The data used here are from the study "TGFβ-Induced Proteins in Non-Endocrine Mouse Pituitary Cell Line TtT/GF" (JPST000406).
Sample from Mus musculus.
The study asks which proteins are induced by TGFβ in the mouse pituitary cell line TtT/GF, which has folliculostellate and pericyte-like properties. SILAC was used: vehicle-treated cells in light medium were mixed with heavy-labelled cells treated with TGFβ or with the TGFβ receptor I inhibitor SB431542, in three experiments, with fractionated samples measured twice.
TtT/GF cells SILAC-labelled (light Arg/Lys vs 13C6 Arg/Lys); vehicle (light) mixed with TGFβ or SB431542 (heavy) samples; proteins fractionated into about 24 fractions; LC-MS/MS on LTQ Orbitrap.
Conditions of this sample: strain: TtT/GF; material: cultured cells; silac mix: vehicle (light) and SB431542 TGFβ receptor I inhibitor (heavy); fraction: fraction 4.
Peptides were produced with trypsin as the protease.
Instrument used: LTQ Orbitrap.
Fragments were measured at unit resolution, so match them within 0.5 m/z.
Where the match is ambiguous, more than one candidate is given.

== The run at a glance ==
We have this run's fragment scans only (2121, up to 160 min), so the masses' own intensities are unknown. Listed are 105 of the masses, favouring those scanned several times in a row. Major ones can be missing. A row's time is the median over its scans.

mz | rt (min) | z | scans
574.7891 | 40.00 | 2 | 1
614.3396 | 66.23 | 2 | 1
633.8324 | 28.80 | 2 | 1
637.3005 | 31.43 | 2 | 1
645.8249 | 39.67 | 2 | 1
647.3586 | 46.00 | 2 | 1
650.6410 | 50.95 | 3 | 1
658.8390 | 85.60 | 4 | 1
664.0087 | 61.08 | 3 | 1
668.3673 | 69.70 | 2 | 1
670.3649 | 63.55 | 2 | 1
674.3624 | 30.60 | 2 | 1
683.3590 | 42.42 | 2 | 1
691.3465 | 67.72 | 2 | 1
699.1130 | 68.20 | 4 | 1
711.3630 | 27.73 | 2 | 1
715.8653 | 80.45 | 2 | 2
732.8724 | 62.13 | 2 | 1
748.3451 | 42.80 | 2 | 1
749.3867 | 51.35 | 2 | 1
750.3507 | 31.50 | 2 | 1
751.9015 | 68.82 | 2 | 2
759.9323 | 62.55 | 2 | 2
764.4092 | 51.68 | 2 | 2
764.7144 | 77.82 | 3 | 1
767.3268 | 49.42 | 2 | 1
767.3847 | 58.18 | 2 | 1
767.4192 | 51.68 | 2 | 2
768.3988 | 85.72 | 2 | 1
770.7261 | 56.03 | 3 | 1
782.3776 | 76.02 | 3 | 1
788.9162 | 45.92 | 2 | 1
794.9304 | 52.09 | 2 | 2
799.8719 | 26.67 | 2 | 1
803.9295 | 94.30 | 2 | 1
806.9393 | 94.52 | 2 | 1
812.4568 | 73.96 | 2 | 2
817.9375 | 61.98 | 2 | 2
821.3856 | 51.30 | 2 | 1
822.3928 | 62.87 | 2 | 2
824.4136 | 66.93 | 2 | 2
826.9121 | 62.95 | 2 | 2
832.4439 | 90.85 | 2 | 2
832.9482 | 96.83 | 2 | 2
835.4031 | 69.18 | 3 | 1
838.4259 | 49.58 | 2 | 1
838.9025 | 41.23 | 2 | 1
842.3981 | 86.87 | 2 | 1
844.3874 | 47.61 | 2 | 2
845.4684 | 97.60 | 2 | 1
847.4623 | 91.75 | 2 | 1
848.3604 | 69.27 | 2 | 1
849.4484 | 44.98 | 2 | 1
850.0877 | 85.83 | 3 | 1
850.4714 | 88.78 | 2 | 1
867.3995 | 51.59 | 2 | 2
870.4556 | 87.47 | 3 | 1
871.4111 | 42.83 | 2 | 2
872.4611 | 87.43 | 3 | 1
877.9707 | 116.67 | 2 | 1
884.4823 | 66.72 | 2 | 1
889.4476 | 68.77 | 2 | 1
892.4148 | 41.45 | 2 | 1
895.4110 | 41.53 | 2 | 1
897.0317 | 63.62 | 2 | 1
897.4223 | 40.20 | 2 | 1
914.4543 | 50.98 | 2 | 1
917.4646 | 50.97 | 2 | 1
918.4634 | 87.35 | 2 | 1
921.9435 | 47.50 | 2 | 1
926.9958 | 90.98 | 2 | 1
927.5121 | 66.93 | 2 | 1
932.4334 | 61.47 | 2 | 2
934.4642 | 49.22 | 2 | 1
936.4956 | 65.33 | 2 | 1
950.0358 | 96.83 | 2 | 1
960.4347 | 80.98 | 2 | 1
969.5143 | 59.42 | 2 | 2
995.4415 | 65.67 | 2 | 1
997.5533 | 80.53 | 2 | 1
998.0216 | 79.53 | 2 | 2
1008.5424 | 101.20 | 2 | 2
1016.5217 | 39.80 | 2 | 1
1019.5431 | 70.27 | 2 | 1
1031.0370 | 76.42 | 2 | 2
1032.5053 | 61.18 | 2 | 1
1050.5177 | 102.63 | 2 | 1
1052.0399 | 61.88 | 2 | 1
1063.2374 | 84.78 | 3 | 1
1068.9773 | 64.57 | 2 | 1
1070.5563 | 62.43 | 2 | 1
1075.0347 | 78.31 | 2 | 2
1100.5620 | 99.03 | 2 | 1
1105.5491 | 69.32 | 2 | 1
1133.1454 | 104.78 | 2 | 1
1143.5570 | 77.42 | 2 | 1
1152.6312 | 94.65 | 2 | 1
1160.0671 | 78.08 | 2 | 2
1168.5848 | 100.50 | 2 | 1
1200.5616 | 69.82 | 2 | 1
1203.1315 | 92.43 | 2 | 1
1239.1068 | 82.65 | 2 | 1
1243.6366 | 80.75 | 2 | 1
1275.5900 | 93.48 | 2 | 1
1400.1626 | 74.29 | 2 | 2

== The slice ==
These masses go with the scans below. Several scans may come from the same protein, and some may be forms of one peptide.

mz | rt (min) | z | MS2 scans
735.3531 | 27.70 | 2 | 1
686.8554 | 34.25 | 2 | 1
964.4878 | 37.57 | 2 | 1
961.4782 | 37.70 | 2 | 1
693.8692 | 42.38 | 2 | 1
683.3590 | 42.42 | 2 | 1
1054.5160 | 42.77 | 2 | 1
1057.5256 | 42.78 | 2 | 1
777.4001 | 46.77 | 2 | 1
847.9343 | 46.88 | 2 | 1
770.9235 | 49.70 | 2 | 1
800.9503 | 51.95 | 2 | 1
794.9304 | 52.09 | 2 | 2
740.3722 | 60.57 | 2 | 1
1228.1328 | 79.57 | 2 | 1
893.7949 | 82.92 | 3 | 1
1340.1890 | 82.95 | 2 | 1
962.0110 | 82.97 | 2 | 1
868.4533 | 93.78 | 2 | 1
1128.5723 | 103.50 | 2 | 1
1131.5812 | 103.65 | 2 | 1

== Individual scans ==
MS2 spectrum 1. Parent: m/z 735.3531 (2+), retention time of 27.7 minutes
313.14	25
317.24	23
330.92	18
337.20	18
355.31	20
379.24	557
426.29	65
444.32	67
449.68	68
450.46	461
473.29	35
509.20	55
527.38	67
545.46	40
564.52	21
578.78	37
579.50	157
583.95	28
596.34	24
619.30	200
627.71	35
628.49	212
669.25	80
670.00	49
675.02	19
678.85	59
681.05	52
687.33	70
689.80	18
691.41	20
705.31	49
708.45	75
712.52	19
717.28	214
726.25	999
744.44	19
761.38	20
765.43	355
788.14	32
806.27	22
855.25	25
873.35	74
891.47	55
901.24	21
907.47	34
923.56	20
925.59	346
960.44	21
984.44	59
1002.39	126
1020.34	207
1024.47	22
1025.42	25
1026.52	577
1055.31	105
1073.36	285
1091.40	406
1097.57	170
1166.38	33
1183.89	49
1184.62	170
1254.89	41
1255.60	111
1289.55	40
Peptide call: ITASATC(cam)GEEAPTR(+6) - confident
Fragment matches: 355.31 b4-H2O; 379.24 y3; 426.29 b5-H2O; 444.32 b5; 450.46 y4; 527.38 b6-H2O; 545.46 b6; 579.50 y5; 619.30 y12-H2O 2+; 628.49 y12 2+; 678.85 y13 2+; 687.33 b7-H2O; 691.41 y6-NH3; 705.31 b7; 708.45 y6; 726.25 precursor-H2O 2+; 744.44 b8-H2O; 765.43 y7; 873.35 b9-H2O; 891.47 b9; 907.47 y8-H2O; 925.59 y8; 1002.39 b10-H2O; 1020.34 b10; 1026.52 y9; 1091.40 b11; 1097.57 y10; 1184.62 y11; 1255.60 y12; 1289.55 b13

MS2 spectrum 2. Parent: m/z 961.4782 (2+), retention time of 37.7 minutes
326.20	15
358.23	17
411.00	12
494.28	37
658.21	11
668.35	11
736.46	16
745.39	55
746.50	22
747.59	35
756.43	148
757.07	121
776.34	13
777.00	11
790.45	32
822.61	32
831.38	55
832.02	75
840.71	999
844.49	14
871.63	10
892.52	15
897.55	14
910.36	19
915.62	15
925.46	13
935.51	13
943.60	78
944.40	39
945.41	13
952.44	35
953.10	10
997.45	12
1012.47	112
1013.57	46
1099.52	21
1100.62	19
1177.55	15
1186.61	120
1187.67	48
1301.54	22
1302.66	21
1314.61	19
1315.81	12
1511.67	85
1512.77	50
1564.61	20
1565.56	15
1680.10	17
Peptide call: LEPAPLDSSPAVSTHEGSK - confident
Fragment matches: 745.39 y7; 746.50 y7 M+1; 756.43 y15 2+; 831.38 y17-H2O 2+; 840.71 y17 2+; 952.44 precursor-H2O 2+; 1012.47 y10; 1013.57 y10 M+1; 1099.52 y11; 1100.62 y11 M+1; 1177.55 b12; 1186.61 y12; 1187.67 y12 M+1; 1301.54 y13; 1302.66 y13 M+1; 1511.67 y15; 1512.77 y15 M+1

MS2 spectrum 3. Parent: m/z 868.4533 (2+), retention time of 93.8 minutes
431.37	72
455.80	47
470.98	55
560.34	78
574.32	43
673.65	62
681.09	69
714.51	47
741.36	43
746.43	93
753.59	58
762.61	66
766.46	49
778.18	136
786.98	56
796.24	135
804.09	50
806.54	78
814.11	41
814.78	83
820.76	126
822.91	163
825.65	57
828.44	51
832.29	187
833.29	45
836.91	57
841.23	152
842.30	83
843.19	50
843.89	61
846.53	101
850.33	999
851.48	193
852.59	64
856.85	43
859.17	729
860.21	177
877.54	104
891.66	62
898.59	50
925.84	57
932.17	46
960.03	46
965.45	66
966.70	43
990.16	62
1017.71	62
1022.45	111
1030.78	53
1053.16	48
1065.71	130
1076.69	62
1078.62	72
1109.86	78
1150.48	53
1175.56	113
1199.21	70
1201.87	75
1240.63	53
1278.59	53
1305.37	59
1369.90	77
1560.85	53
Peptide call: GPIVESYIGFIESYR(+6) - confident
Fragment matches: 431.37 y3; 560.34 y4; 746.43 b7; 820.76 y6; 859.17 precursor-H2O 2+; 877.54 y7; 898.59 b9-H2O; 1240.63 y10; 1369.90 y11

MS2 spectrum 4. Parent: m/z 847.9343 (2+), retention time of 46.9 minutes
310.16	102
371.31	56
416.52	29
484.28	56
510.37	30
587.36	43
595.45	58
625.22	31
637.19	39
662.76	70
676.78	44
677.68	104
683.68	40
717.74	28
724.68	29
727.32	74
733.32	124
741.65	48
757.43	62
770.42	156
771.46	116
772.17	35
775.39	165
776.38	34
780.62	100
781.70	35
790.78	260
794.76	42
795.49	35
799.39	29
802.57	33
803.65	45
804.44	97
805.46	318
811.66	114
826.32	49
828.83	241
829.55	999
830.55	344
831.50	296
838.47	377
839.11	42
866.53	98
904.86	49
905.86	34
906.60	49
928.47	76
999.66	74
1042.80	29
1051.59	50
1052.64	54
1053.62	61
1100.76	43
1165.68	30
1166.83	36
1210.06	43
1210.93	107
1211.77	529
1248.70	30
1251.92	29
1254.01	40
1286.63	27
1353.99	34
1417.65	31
Peptide call: LQELPDAVPHGEMPR(+6) - confident
Fragment matches: 371.31 b3; 484.28 b4; 595.45 y5; 811.66 y7-H2O; 829.55 y7; 830.55 y7 M+1; 838.47 precursor-H2O 2+; 866.53 b8; 928.47 y8; 999.66 y9; 1100.76 b10; 1211.77 y11; 1286.63 b12; 1417.65 b13

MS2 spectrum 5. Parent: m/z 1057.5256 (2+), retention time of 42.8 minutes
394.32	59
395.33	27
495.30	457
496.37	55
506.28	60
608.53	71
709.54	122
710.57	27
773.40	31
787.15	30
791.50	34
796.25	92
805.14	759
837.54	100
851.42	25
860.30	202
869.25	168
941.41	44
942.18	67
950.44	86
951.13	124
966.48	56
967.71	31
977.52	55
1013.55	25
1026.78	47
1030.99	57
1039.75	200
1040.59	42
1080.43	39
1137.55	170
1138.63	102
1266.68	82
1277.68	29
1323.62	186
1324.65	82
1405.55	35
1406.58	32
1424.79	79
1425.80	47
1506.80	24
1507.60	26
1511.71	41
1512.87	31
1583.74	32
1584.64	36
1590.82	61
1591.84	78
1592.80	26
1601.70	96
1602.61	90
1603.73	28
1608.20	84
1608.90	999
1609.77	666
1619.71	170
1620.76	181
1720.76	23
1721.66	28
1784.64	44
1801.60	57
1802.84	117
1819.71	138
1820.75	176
Peptide call: ITYQPSTGEGNEQTITVGGR(+6) - confident
Fragment matches: 394.32 y4; 495.30 y5; 496.37 y5 M+1; 506.28 b4; 608.53 y6; 709.54 y7; 710.57 y7 M+1; 773.40 b7-H2O; 791.50 b7; 805.14 y16 2+; 837.54 y8; 869.25 y17 2+; 941.41 y18-H2O 2+; 950.44 y18 2+; 966.48 y9; 977.52 b9; 1080.43 y10; 1137.55 y11; 1138.63 y11 M+1; 1266.68 y12; 1277.68 b12; 1323.62 y13; 1324.65 y13 M+1; 1405.55 b13; 1406.58 b13 M+1; 1424.79 y14; 1425.80 y14 M+1; 1506.80 b14; 1507.60 b14 M+1; 1511.71 y15; 1512.87 y15 M+1; 1590.82 y16-H2O; 1601.70 b15-H2O; 1602.61 b15-H2O M+1; 1608.90 y16; 1609.77 y16 M+1; 1619.71 b15; 1620.76 b15 M+1; 1720.76 b16; 1721.66 b16 M+1; 1802.84 b17-NH3

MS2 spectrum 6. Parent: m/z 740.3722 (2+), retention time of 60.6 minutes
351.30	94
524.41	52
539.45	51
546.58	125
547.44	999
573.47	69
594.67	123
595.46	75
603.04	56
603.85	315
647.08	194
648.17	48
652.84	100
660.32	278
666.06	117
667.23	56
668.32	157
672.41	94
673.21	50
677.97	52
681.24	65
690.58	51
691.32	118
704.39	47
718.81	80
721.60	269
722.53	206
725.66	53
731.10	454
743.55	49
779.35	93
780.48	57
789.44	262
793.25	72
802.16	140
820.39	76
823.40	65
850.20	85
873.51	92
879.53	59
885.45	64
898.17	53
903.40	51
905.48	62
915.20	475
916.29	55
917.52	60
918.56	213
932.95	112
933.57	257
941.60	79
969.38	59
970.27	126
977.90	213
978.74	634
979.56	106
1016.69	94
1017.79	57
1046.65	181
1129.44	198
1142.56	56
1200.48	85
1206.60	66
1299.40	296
Peptide call: SWC(cam)QEELPVAVR(+6) - confident
Fragment matches: 351.30 y3; 547.44 y5; 603.85 y10 2+; 660.32 y6; 691.32 b5; 731.10 precursor-H2O 2+; 789.44 y7; 802.16 b6-H2O; 820.39 b6; 918.56 y8; 933.57 b7; 1046.65 y9; 1129.44 b9; 1200.48 b10; 1206.60 y10; 1299.40 b11

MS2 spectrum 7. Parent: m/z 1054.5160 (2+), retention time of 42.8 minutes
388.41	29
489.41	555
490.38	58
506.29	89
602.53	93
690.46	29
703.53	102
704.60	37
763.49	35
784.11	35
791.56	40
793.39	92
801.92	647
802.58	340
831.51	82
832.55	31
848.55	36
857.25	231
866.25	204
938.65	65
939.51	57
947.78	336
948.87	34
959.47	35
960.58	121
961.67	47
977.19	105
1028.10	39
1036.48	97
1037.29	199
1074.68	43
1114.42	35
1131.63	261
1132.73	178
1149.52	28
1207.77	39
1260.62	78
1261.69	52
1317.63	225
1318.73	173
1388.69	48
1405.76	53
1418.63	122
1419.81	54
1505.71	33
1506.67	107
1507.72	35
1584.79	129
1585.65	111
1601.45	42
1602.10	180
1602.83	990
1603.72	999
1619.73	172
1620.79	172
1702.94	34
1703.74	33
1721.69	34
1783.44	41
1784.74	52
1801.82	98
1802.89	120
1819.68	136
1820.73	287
Relative to scan 5, this peptide measures about 6.02 Da lighter. Recurring here: that scan's b4, b7, b9, b13, b14 and b15. Shifted by that mass: scan 5's y4 to 388.41, y5 to 489.41, y6 to 602.53, y7 to 703.53, y8 to 831.51.
Peptide call: ITYQPSTGEGNEQTITVGGR - confident
Fragment matches: 388.41 y4; 489.41 y5; 490.38 y5 M+1; 506.29 b4; 602.53 y6; 690.46 b6; 703.53 y7; 704.60 y7 M+1; 763.49 a7; 791.56 b7; 801.92 y16 2+; 831.51 y8; 832.55 y8 M+1; 848.55 b8; 866.25 y17 2+; 947.78 y18 2+; 959.47 b9-H2O; 960.58 y9; 961.67 y9 M+1; 977.19 b9; 1074.68 y10; 1114.42 y11-NH3; 1131.63 y11; 1132.73 y11 M+1; 1317.63 y13; 1318.73 y13 M+1; 1388.69 b13-NH3; 1405.76 b13; 1418.63 y14; 1419.81 y14 M+1; 1505.71 y15; 1506.67 b14; 1507.72 b14 M+1; 1584.79 y16-H2O; 1585.65 y16-H2O M+1; 1602.83 y16; 1603.72 y16 M+1; 1619.73 b15; 1620.79 b15 M+1; 1702.94 b16-H2O; 1801.82 b17-H2O; 1802.89 b17-NH3; 1819.68 b17

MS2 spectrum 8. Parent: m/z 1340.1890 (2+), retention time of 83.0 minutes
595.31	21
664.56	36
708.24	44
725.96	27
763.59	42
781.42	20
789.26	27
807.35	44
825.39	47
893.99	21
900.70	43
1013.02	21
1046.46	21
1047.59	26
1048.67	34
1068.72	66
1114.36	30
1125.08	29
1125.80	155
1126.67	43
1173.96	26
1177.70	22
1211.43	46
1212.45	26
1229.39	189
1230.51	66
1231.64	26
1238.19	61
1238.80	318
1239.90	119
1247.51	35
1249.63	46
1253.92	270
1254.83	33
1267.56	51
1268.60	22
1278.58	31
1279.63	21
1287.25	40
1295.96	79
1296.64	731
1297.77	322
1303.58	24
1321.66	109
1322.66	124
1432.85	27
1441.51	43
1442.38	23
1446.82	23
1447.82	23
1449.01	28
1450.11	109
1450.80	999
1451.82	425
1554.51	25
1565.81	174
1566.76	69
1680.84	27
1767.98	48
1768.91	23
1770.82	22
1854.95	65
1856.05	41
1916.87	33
Peptide call: VSFSYAGLSSDDPDLGPAHVVTVIAR(+6) - confident
Fragment matches: 664.56 y6; 725.96 y14 2+; 763.59 y7; 807.35 b8-H2O; 825.39 b8; 900.70 y8; 1013.02 y20 2+; 1048.67 y21 2+; 1068.72 y10; 1114.36 b11; 1125.80 y11; 1126.67 y11 M+1; 1211.43 b12-H2O; 1212.45 b12-H2O M+1; 1229.39 b12; 1230.51 b12 M+1; 1238.80 y12; 1239.90 y12 M+1; 1432.85 y14-H2O; 1441.51 b14; 1442.38 b14 M+1; 1450.80 y14; 1451.82 y14 M+1; 1554.51 b15; 1565.81 y15; 1566.76 y15 M+1; 1767.98 y17; 1768.91 y17 M+1; 1854.95 y18; 1856.05 y18 M+1; 1916.87 b19

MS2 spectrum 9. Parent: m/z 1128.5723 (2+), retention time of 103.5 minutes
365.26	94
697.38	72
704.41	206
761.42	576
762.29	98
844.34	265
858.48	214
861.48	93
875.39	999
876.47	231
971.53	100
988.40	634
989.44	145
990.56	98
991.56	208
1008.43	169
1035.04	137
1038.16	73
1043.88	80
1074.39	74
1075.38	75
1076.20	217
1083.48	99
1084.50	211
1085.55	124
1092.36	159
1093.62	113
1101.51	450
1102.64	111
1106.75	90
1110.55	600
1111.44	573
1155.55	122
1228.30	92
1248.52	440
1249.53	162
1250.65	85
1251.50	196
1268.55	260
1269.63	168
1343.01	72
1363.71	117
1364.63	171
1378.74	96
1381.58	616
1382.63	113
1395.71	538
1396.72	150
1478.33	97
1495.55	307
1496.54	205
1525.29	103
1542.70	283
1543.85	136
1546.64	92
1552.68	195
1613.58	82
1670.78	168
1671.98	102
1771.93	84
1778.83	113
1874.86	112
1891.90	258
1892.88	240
Peptide call: AVANETGAFFFLINGPEIMSK - confident
Fragment matches: 365.26 y3; 697.38 b8-NH3; 704.41 y6; 761.42 y7; 762.29 y7 M+1; 844.34 b9-NH3; 861.48 b9; 875.39 y8; 876.47 y8 M+1; 988.40 y9; 989.44 y9 M+1; 1008.43 b10; 1083.48 y10-H2O; 1084.50 y10-NH3; 1085.55 y10-NH3 M+1; 1101.51 y10; 1102.64 y10 M+1; 1155.55 b11; 1248.52 y11; 1249.53 y11 M+1; 1251.50 b12-NH3; 1268.55 b12; 1269.63 b12 M+1; 1363.71 b13-H2O; 1364.63 b13-NH3; 1381.58 b13; 1382.63 b13 M+1; 1395.71 y12; 1396.72 y12 M+1; 1495.55 b14; 1496.54 b14 M+1; 1542.70 y13; 1543.85 y13 M+1; 1552.68 b15; 1670.78 y15; 1771.93 y16; 1778.83 b17; 1874.86 b18-NH3; 1891.90 b18; 1892.88 b18 M+1

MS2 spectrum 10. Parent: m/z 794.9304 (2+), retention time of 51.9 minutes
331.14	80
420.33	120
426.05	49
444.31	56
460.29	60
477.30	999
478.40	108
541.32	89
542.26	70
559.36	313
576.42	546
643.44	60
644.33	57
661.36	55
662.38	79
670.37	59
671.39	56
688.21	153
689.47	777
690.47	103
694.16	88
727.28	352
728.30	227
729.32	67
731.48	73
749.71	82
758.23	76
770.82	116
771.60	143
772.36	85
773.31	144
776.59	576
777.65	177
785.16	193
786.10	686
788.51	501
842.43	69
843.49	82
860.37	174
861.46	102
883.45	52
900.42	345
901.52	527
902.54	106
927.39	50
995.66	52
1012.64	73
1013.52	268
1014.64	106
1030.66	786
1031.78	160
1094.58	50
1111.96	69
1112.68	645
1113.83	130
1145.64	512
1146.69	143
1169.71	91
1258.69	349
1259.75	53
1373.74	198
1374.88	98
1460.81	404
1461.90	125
Peptide call: KSDIDEIVLVGGSTR - confident
Fragment matches: 331.14 b3; 420.33 y4; 444.31 b4; 460.29 y5-NH3; 477.30 y5; 478.40 y5 M+1; 541.32 b5-H2O; 559.36 b5; 576.42 y6; 670.37 b6-H2O; 688.21 b6; 689.47 y7; 690.47 y7 M+1; 786.10 precursor-H2O 2+; 788.51 y8; 883.45 b8-NH3; 900.42 b8; 901.52 y9; 902.54 y9 M+1; 995.66 b9-H2O; 1012.64 y10-H2O; 1013.52 b9; 1014.64 b9 M+1; 1030.66 y10; 1031.78 y10 M+1; 1094.58 b10-H2O; 1112.68 b10; 1113.83 b10 M+1; 1145.64 y11; 1146.69 y11 M+1; 1169.71 b11; 1258.69 y12; 1259.75 y12 M+1; 1373.74 y13; 1374.88 y13 M+1; 1460.81 y14; 1461.90 y14 M+1

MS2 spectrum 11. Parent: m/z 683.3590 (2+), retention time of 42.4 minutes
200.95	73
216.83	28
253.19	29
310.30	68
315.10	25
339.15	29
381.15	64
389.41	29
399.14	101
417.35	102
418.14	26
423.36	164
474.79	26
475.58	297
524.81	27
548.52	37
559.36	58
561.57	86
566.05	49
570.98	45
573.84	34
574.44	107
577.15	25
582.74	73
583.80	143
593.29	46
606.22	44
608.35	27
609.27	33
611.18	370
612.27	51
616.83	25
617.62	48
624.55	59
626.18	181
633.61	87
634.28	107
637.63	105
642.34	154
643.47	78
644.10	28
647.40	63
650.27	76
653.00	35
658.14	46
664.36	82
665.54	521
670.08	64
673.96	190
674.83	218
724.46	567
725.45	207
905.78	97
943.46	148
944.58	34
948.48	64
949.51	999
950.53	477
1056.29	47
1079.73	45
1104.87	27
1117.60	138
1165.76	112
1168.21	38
Peptide call: VTSEPQPGFLER(+6) - confident
Fragment matches: 310.30 y2; 399.14 b4-H2O; 417.35 b4; 423.36 y3; 475.58 y8 2+; 574.44 y10-H2O 2+; 583.80 y10 2+; 634.28 y11 2+; 642.34 b6; 643.47 b6 M+1; 724.46 y6; 725.45 y6 M+1; 943.46 b9; 944.58 b9 M+1; 949.51 y8; 950.53 y8 M+1; 1165.76 y10

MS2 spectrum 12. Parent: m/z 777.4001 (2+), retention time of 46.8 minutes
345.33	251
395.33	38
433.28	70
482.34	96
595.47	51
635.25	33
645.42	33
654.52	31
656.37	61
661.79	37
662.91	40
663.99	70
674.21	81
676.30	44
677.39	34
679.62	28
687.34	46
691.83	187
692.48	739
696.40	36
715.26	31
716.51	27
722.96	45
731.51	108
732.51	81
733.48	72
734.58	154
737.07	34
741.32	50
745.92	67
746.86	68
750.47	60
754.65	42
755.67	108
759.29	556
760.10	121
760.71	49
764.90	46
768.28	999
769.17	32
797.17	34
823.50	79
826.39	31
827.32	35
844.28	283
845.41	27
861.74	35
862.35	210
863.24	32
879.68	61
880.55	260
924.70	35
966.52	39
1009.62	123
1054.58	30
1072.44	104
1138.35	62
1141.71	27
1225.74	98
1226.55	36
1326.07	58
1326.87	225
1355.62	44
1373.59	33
Peptide call: VQTSEEGMPLSTIR(+6) - confident
Fragment matches: 395.33 y3; 482.34 y4; 595.47 y5; 656.37 b6-H2O; 663.99 y12 2+; 674.21 b6; 692.48 y6; 731.51 b7; 768.28 precursor-H2O 2+; 823.50 y7; 844.28 b8-H2O; 862.35 b8; 863.24 b8 M+1; 880.55 y8; 1009.62 y9; 1054.58 b10-H2O; 1072.44 b10; 1225.74 y11; 1226.55 y11 M+1; 1326.87 y12; 1355.62 b13-H2O; 1373.59 b13

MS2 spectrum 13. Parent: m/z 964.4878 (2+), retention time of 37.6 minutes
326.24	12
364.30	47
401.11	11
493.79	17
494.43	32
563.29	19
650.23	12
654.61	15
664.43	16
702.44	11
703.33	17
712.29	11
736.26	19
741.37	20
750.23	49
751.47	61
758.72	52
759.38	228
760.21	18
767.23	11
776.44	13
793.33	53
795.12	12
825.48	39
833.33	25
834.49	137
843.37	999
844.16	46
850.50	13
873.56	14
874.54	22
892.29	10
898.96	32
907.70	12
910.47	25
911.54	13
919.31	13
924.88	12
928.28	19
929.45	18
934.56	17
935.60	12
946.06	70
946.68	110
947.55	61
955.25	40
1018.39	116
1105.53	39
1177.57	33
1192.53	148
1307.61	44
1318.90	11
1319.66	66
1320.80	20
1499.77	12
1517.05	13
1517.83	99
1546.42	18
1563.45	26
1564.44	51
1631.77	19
Compared with scan 2, the neutral mass is about 6.02 Da heavier. Recurring here: scan 2's b12. Shifted by that mass: scan 2's y7 to 751.47, y10 to 1018.39, y11 to 1105.53, y12 to 1192.53, y13 to 1307.61.
Peptide call: LEPAPLDSSPAVSTHEGSK(+6) - confident
Fragment matches: 563.29 y5; 751.47 y7; 759.38 y15 2+; 833.33 y8-NH3; 834.49 y17-H2O 2+; 843.37 y17 2+; 898.96 y18-H2O 2+; 910.47 b9; 911.54 b9 M+1; 1018.39 y10; 1105.53 y11; 1177.57 b12; 1192.53 y12; 1307.61 y13; 1517.83 y15; 1631.77 b16

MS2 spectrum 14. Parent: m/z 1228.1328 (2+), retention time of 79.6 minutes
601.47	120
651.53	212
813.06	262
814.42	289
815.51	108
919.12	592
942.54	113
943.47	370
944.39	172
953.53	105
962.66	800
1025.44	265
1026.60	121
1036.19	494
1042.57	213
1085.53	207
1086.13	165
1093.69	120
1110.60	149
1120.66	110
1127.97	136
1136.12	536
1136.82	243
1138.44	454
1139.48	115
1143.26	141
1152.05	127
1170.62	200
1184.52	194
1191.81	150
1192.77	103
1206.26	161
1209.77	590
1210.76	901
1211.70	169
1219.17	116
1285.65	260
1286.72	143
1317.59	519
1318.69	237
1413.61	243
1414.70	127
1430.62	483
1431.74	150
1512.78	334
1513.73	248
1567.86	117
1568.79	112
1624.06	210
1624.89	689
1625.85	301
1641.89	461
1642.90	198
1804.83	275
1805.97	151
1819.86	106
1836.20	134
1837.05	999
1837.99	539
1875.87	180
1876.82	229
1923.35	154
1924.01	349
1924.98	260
Peptide call: AITVFSPDGHLFQVEYAQEAVK(+6) - confident
Fragment matches: 601.47 b6-H2O; 651.53 y6; 814.42 y7; 815.51 y7 M+1; 919.12 y16 2+; 943.47 y8; 944.39 y8 M+1; 962.66 y17 2+; 1025.44 b10; 1026.60 b10 M+1; 1036.19 y18 2+; 1042.57 y9; 1085.53 y19 2+; 1110.60 a11; 1120.66 b11-H2O; 1136.12 y20 2+; 1138.44 b11; 1139.48 b11 M+1; 1170.62 y10; 1219.17 precursor-H2O 2+; 1285.65 b12; 1286.72 b12 M+1; 1317.59 y11; 1318.69 y11 M+1; 1413.61 b13; 1414.70 b13 M+1; 1430.62 y12; 1431.74 y12 M+1; 1512.78 b14; 1513.73 b14 M+1; 1567.86 y13; 1568.79 y13 M+1; 1624.89 y14; 1625.85 y14 M+1; 1641.89 b15; 1642.90 b15 M+1; 1804.83 b16; 1805.97 b16 M+1; 1819.86 y16-NH3; 1837.05 y16; 1837.99 y16 M+1; 1875.87 b17; 1876.82 b17 M+1; 1924.01 y17; 1924.98 y17 M+1

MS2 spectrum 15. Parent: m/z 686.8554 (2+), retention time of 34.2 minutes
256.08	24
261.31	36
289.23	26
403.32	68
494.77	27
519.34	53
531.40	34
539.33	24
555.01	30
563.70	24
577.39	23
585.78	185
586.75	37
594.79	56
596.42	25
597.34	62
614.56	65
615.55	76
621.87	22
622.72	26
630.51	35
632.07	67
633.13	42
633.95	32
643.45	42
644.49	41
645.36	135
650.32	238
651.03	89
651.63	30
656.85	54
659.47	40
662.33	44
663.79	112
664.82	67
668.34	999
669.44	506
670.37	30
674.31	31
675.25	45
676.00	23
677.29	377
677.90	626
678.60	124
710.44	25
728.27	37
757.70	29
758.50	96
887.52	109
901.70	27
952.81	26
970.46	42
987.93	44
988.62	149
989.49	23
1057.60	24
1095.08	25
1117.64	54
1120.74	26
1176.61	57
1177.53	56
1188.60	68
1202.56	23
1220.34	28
Peptide call: IAAETELNQSYK(+6) - confident
Fragment matches: 403.32 y3; 531.40 y4; 585.78 y10-H2O 2+; 597.34 b6-H2O; 645.36 y5; 677.90 precursor-H2O 2+; 710.44 b7-H2O; 758.50 y6; 887.52 y7; 988.62 y8; 989.49 y8 M+1; 1057.60 b10; 1117.64 y9; 1188.60 y10; 1202.56 b11-H2O

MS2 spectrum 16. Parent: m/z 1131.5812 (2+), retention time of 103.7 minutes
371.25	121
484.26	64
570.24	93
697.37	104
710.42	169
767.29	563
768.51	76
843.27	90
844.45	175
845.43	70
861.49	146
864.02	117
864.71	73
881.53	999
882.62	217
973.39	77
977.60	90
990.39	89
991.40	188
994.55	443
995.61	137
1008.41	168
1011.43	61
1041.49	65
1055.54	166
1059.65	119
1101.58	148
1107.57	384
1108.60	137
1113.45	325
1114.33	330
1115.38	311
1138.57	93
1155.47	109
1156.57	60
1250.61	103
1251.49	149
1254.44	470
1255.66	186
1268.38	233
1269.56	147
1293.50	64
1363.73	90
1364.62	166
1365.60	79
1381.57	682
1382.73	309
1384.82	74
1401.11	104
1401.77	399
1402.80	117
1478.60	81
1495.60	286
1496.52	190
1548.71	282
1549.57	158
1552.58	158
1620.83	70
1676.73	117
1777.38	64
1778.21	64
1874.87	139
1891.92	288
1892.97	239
Compared with scan 9, this peptide measures about 6.02 Da heavier. Shared peaks include that scan's b9, b10, b11, b12, b13, b14, b15 and b18. Shifted by that mass: that scan's y3 to 371.25, y6 to 710.42, y7 to 767.29, y8 to 881.53, y9 to 994.55.
Peptide call: AVANETGAFFFLINGPEIMSK(+6) - confident
Fragment matches: 371.25 y3; 484.26 y4; 697.37 b8-NH3; 710.42 y6; 767.29 y7; 843.27 b9-H2O; 844.45 b9-NH3; 845.43 b9-NH3 M+1; 861.49 b9; 881.53 y8; 882.62 y8 M+1; 990.39 b10-H2O; 991.40 b10-NH3; 994.55 y9; 995.61 y9 M+1; 1008.41 b10; 1011.43 y18 2+; 1107.57 y10; 1108.60 y10 M+1; 1138.57 b11-NH3; 1155.47 b11; 1156.57 b11 M+1; 1250.61 b12-H2O; 1251.49 b12-NH3; 1254.44 y11; 1268.38 b12; 1269.56 b12 M+1; 1363.73 b13-H2O; 1364.62 b13-NH3; 1365.60 b13-NH3 M+1; 1381.57 b13; 1382.73 b13 M+1; 1384.82 y12-NH3; 1401.77 y12; 1402.80 y12 M+1; 1478.60 b14-NH3; 1495.60 b14; 1496.52 b14 M+1; 1548.71 y13; 1549.57 y13 M+1; 1552.58 b15; 1676.73 y15; 1874.87 b18-NH3; 1891.92 b18; 1892.97 b18 M+1

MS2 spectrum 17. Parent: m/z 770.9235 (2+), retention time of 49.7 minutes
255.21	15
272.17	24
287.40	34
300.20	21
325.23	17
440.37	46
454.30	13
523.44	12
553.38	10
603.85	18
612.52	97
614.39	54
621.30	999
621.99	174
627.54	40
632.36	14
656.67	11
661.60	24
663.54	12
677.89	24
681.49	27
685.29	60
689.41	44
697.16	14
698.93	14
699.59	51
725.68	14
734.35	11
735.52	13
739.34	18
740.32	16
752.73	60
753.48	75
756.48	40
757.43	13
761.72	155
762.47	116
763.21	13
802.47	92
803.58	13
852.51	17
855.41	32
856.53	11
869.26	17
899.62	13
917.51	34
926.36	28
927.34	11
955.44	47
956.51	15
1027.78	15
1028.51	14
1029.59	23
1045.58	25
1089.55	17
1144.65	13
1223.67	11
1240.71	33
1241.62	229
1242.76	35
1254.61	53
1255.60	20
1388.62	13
Peptide call: WLPVQDLGTEDK(+6)K(+6) - confident
Fragment matches: 272.17 a2; 287.40 y2; 300.20 b2; 612.52 y11-H2O 2+; 614.39 y5-H2O; 621.30 y11 2+; 632.36 y5; 677.89 y12 2+; 689.41 y6; 761.72 precursor-H2O 2+; 802.47 y7; 803.58 y7 M+1; 852.51 b7; 917.51 y8; 1045.58 y9; 1241.62 y11; 1242.76 y11 M+1; 1254.61 b11; 1255.60 b11 M+1

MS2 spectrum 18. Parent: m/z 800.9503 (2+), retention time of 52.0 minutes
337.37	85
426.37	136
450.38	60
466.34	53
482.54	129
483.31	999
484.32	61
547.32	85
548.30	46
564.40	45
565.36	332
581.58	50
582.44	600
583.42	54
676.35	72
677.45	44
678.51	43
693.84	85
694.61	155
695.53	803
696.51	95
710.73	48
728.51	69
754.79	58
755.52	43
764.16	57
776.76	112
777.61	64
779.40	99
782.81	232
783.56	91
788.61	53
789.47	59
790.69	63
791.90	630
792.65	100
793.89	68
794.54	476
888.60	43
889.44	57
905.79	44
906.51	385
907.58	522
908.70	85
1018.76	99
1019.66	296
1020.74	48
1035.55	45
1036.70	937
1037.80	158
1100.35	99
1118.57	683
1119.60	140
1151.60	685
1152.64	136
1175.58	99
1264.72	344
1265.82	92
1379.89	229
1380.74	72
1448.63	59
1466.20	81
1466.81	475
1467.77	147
Peptide call: K(+6)SDIDEIVLVGGSTR(+6) - confident
Fragment matches: 337.37 b3; 426.37 y4; 450.38 b4; 466.34 y5-NH3; 483.31 y5; 484.32 y5 M+1; 547.32 b5-H2O; 564.40 y6-H2O; 565.36 b5; 582.44 y6; 583.42 y6 M+1; 676.35 b6-H2O; 695.53 y7; 696.51 y7 M+1; 789.47 b7-H2O; 791.90 precursor-H2O 2+; 794.54 y8; 888.60 b8-H2O; 889.44 b8-NH3; 906.51 b8; 907.58 y9; 908.70 y9 M+1; 1018.76 y10-H2O; 1019.66 b9; 1020.74 b9 M+1; 1036.70 y10; 1037.80 y10 M+1; 1118.57 b10; 1119.60 b10 M+1; 1151.60 y11; 1152.64 y11 M+1; 1175.58 b11; 1264.72 y12; 1265.82 y12 M+1; 1379.89 y13; 1380.74 y13 M+1; 1466.81 y14; 1467.77 y14 M+1

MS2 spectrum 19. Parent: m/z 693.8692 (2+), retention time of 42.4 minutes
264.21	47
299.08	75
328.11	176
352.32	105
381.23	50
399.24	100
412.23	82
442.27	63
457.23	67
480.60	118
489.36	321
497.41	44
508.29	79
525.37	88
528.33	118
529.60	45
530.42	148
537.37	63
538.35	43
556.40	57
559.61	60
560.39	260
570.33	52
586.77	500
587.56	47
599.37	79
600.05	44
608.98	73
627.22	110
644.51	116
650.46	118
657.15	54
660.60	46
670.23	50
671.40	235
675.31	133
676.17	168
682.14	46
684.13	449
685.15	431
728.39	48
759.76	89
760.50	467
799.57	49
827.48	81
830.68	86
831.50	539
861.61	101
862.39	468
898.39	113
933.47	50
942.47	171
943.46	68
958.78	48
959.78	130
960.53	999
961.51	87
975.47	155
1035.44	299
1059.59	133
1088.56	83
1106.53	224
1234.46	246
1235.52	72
Peptide call: VDLVEAAEAHAQK(+6) - confident
Fragment matches: 264.21 y2-NH3; 328.11 b3; 352.32 y3; 399.24 a4; 489.36 y4; 528.33 a5; 530.42 y10 2+; 556.40 b5; 560.39 y5; 586.77 y11 2+; 599.37 a6; 644.51 y12 2+; 671.40 y6-H2O; 760.50 y7; 827.48 b8; 831.50 y8; 898.39 b9; 942.47 y9-H2O; 960.53 y9; 961.51 y9 M+1; 1035.44 b10; 1059.59 y10; 1088.56 b11-H2O; 1106.53 b11

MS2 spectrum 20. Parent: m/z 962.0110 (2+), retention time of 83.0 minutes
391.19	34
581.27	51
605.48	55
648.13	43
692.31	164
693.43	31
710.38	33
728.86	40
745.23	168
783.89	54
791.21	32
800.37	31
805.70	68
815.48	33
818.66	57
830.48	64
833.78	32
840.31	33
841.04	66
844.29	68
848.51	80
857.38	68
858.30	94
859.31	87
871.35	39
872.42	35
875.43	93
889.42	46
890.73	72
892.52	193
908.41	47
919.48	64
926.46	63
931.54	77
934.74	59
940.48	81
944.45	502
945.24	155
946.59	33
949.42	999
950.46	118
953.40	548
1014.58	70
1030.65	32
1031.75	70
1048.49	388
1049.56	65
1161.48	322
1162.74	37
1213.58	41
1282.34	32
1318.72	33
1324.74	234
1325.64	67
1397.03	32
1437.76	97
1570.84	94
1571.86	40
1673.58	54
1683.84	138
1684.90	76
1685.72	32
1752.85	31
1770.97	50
Peptide call: NLEELYLVGSLSHDISK(+6) - confident
Fragment matches: 605.48 y5; 692.31 y6; 693.43 y6 M+1; 745.23 b6-NH3; 783.89 y14 2+; 848.51 y15 2+; 857.38 b7-H2O; 858.30 b7-NH3; 875.43 b7; 892.52 y8; 931.54 y9-H2O; 946.59 a8; 949.42 y9; 950.46 y9 M+1; 953.40 precursor-H2O 2+; 1014.58 b9-NH3; 1030.65 y10-H2O; 1048.49 y10; 1049.56 y10 M+1; 1161.48 y11; 1213.58 b11-H2O; 1318.72 b12; 1324.74 y12; 1325.64 y12 M+1; 1437.76 y13; 1570.84 b14; 1571.86 b14 M+1; 1683.84 b15; 1684.90 b15 M+1; 1752.85 b16-H2O; 1770.97 b16

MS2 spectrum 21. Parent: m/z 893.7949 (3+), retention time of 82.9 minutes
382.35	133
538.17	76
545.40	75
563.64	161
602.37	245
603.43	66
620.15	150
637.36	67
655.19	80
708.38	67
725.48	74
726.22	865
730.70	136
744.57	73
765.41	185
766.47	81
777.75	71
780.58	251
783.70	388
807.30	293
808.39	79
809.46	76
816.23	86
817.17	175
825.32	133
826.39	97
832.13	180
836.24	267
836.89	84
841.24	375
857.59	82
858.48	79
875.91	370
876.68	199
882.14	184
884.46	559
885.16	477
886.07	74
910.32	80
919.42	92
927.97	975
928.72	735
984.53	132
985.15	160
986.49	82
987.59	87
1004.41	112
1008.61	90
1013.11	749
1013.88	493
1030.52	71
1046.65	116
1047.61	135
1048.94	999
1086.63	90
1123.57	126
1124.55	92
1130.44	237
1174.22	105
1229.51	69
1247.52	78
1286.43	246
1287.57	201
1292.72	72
The same neutral mass as scan 8, in a different charge state and at about the same time. Shared peaks include scan 8's b8, b12, y14 2+, y20 2+ and y21 2+.
Peptide call: VSFSYAGLSSDDPDLGPAHVVTVIAR(+6) - confident
Fragment matches: 382.35 y7 2+; 563.64 y11 2+; 620.15 y12 2+; 637.36 b6-H2O; 726.22 y14 2+; 777.75 b15 2+; 783.70 y15 2+; 825.32 b8; 832.13 y16-H2O 2+ or y24 3+; 841.24 y16 2+; 884.46 y17 2+; 927.97 y18 2+; 984.53 y19 2+; 1008.61 b20 2+; 1013.11 y20 2+; 1048.94 y21 2+; 1130.44 y22 2+; 1229.51 b12; 1247.52 y24 2+

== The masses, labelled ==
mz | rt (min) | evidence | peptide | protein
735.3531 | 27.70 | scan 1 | ITASATC(cam)GEEAPTR(+6) | Lama5
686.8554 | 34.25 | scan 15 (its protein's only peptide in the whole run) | IAAETELNQSYK(+6) | Ipo8 (rests on one peptide)
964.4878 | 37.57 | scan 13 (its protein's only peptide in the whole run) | LEPAPLDSSPAVSTHEGSK(+6) | Renbp (rests on one peptide)
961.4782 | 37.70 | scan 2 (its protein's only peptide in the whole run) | LEPAPLDSSPAVSTHEGSK | Renbp (rests on one peptide)
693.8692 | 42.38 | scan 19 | VDLVEAAEAHAQK(+6) | Lama5
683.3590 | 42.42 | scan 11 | VTSEPQPGFLER(+6) | Tmem43
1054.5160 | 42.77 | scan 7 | ITYQPSTGEGNEQTITVGGR | Col12a1
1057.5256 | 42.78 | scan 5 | ITYQPSTGEGNEQTITVGGR(+6) | Col12a1
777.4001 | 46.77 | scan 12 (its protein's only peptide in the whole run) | VQTSEEGMPLSTIR(+6) | Cdk6 (rests on one peptide)
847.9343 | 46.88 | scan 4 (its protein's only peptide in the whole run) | LQELPDAVPHGEMPR(+6) | Mcm5 (rests on one peptide)
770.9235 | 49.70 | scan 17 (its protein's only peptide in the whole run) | WLPVQDLGTEDK(+6)K(+6) | Spcs1 (rests on one peptide)
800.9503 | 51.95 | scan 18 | K(+6)SDIDEIVLVGGSTR(+6) | Hspa5
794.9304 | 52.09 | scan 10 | KSDIDEIVLVGGSTR | Hspa5
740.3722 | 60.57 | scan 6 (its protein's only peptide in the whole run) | SWC(cam)QEELPVAVR(+6) | Gcn1 (rests on one peptide)
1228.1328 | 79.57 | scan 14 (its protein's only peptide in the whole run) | AITVFSPDGHLFQVEYAQEAVK(+6) | Psma8 (or a close relative) (rests on one peptide)
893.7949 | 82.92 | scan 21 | VSFSYAGLSSDDPDLGPAHVVTVIAR(+6) | Tmem43
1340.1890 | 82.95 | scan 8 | VSFSYAGLSSDDPDLGPAHVVTVIAR(+6) | Tmem43
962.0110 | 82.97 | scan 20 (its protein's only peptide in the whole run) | NLEELYLVGSLSHDISK(+6) | Lrrc8c (rests on one peptide)
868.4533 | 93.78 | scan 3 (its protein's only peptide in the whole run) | GPIVESYIGFIESYR(+6) | Dpp3 (rests on one peptide)
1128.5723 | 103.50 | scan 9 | AVANETGAFFFLINGPEIMSK | Vcp
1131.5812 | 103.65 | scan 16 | AVANETGAFFFLINGPEIMSK(+6) | Vcp

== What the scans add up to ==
- Scans 1 and 19: 2 peptides of Laminin subunit alpha-5 (Lama5, Q61001). These scans cover residues 63-76 and 2484-2496 of its 3718 residues.
- Scans 8, 11 and 21: 2 peptides of Transmembrane protein 43 (Tmem43, Q9DBS1). These scans cover residues 17-28 and 241-266 of its 400 residues.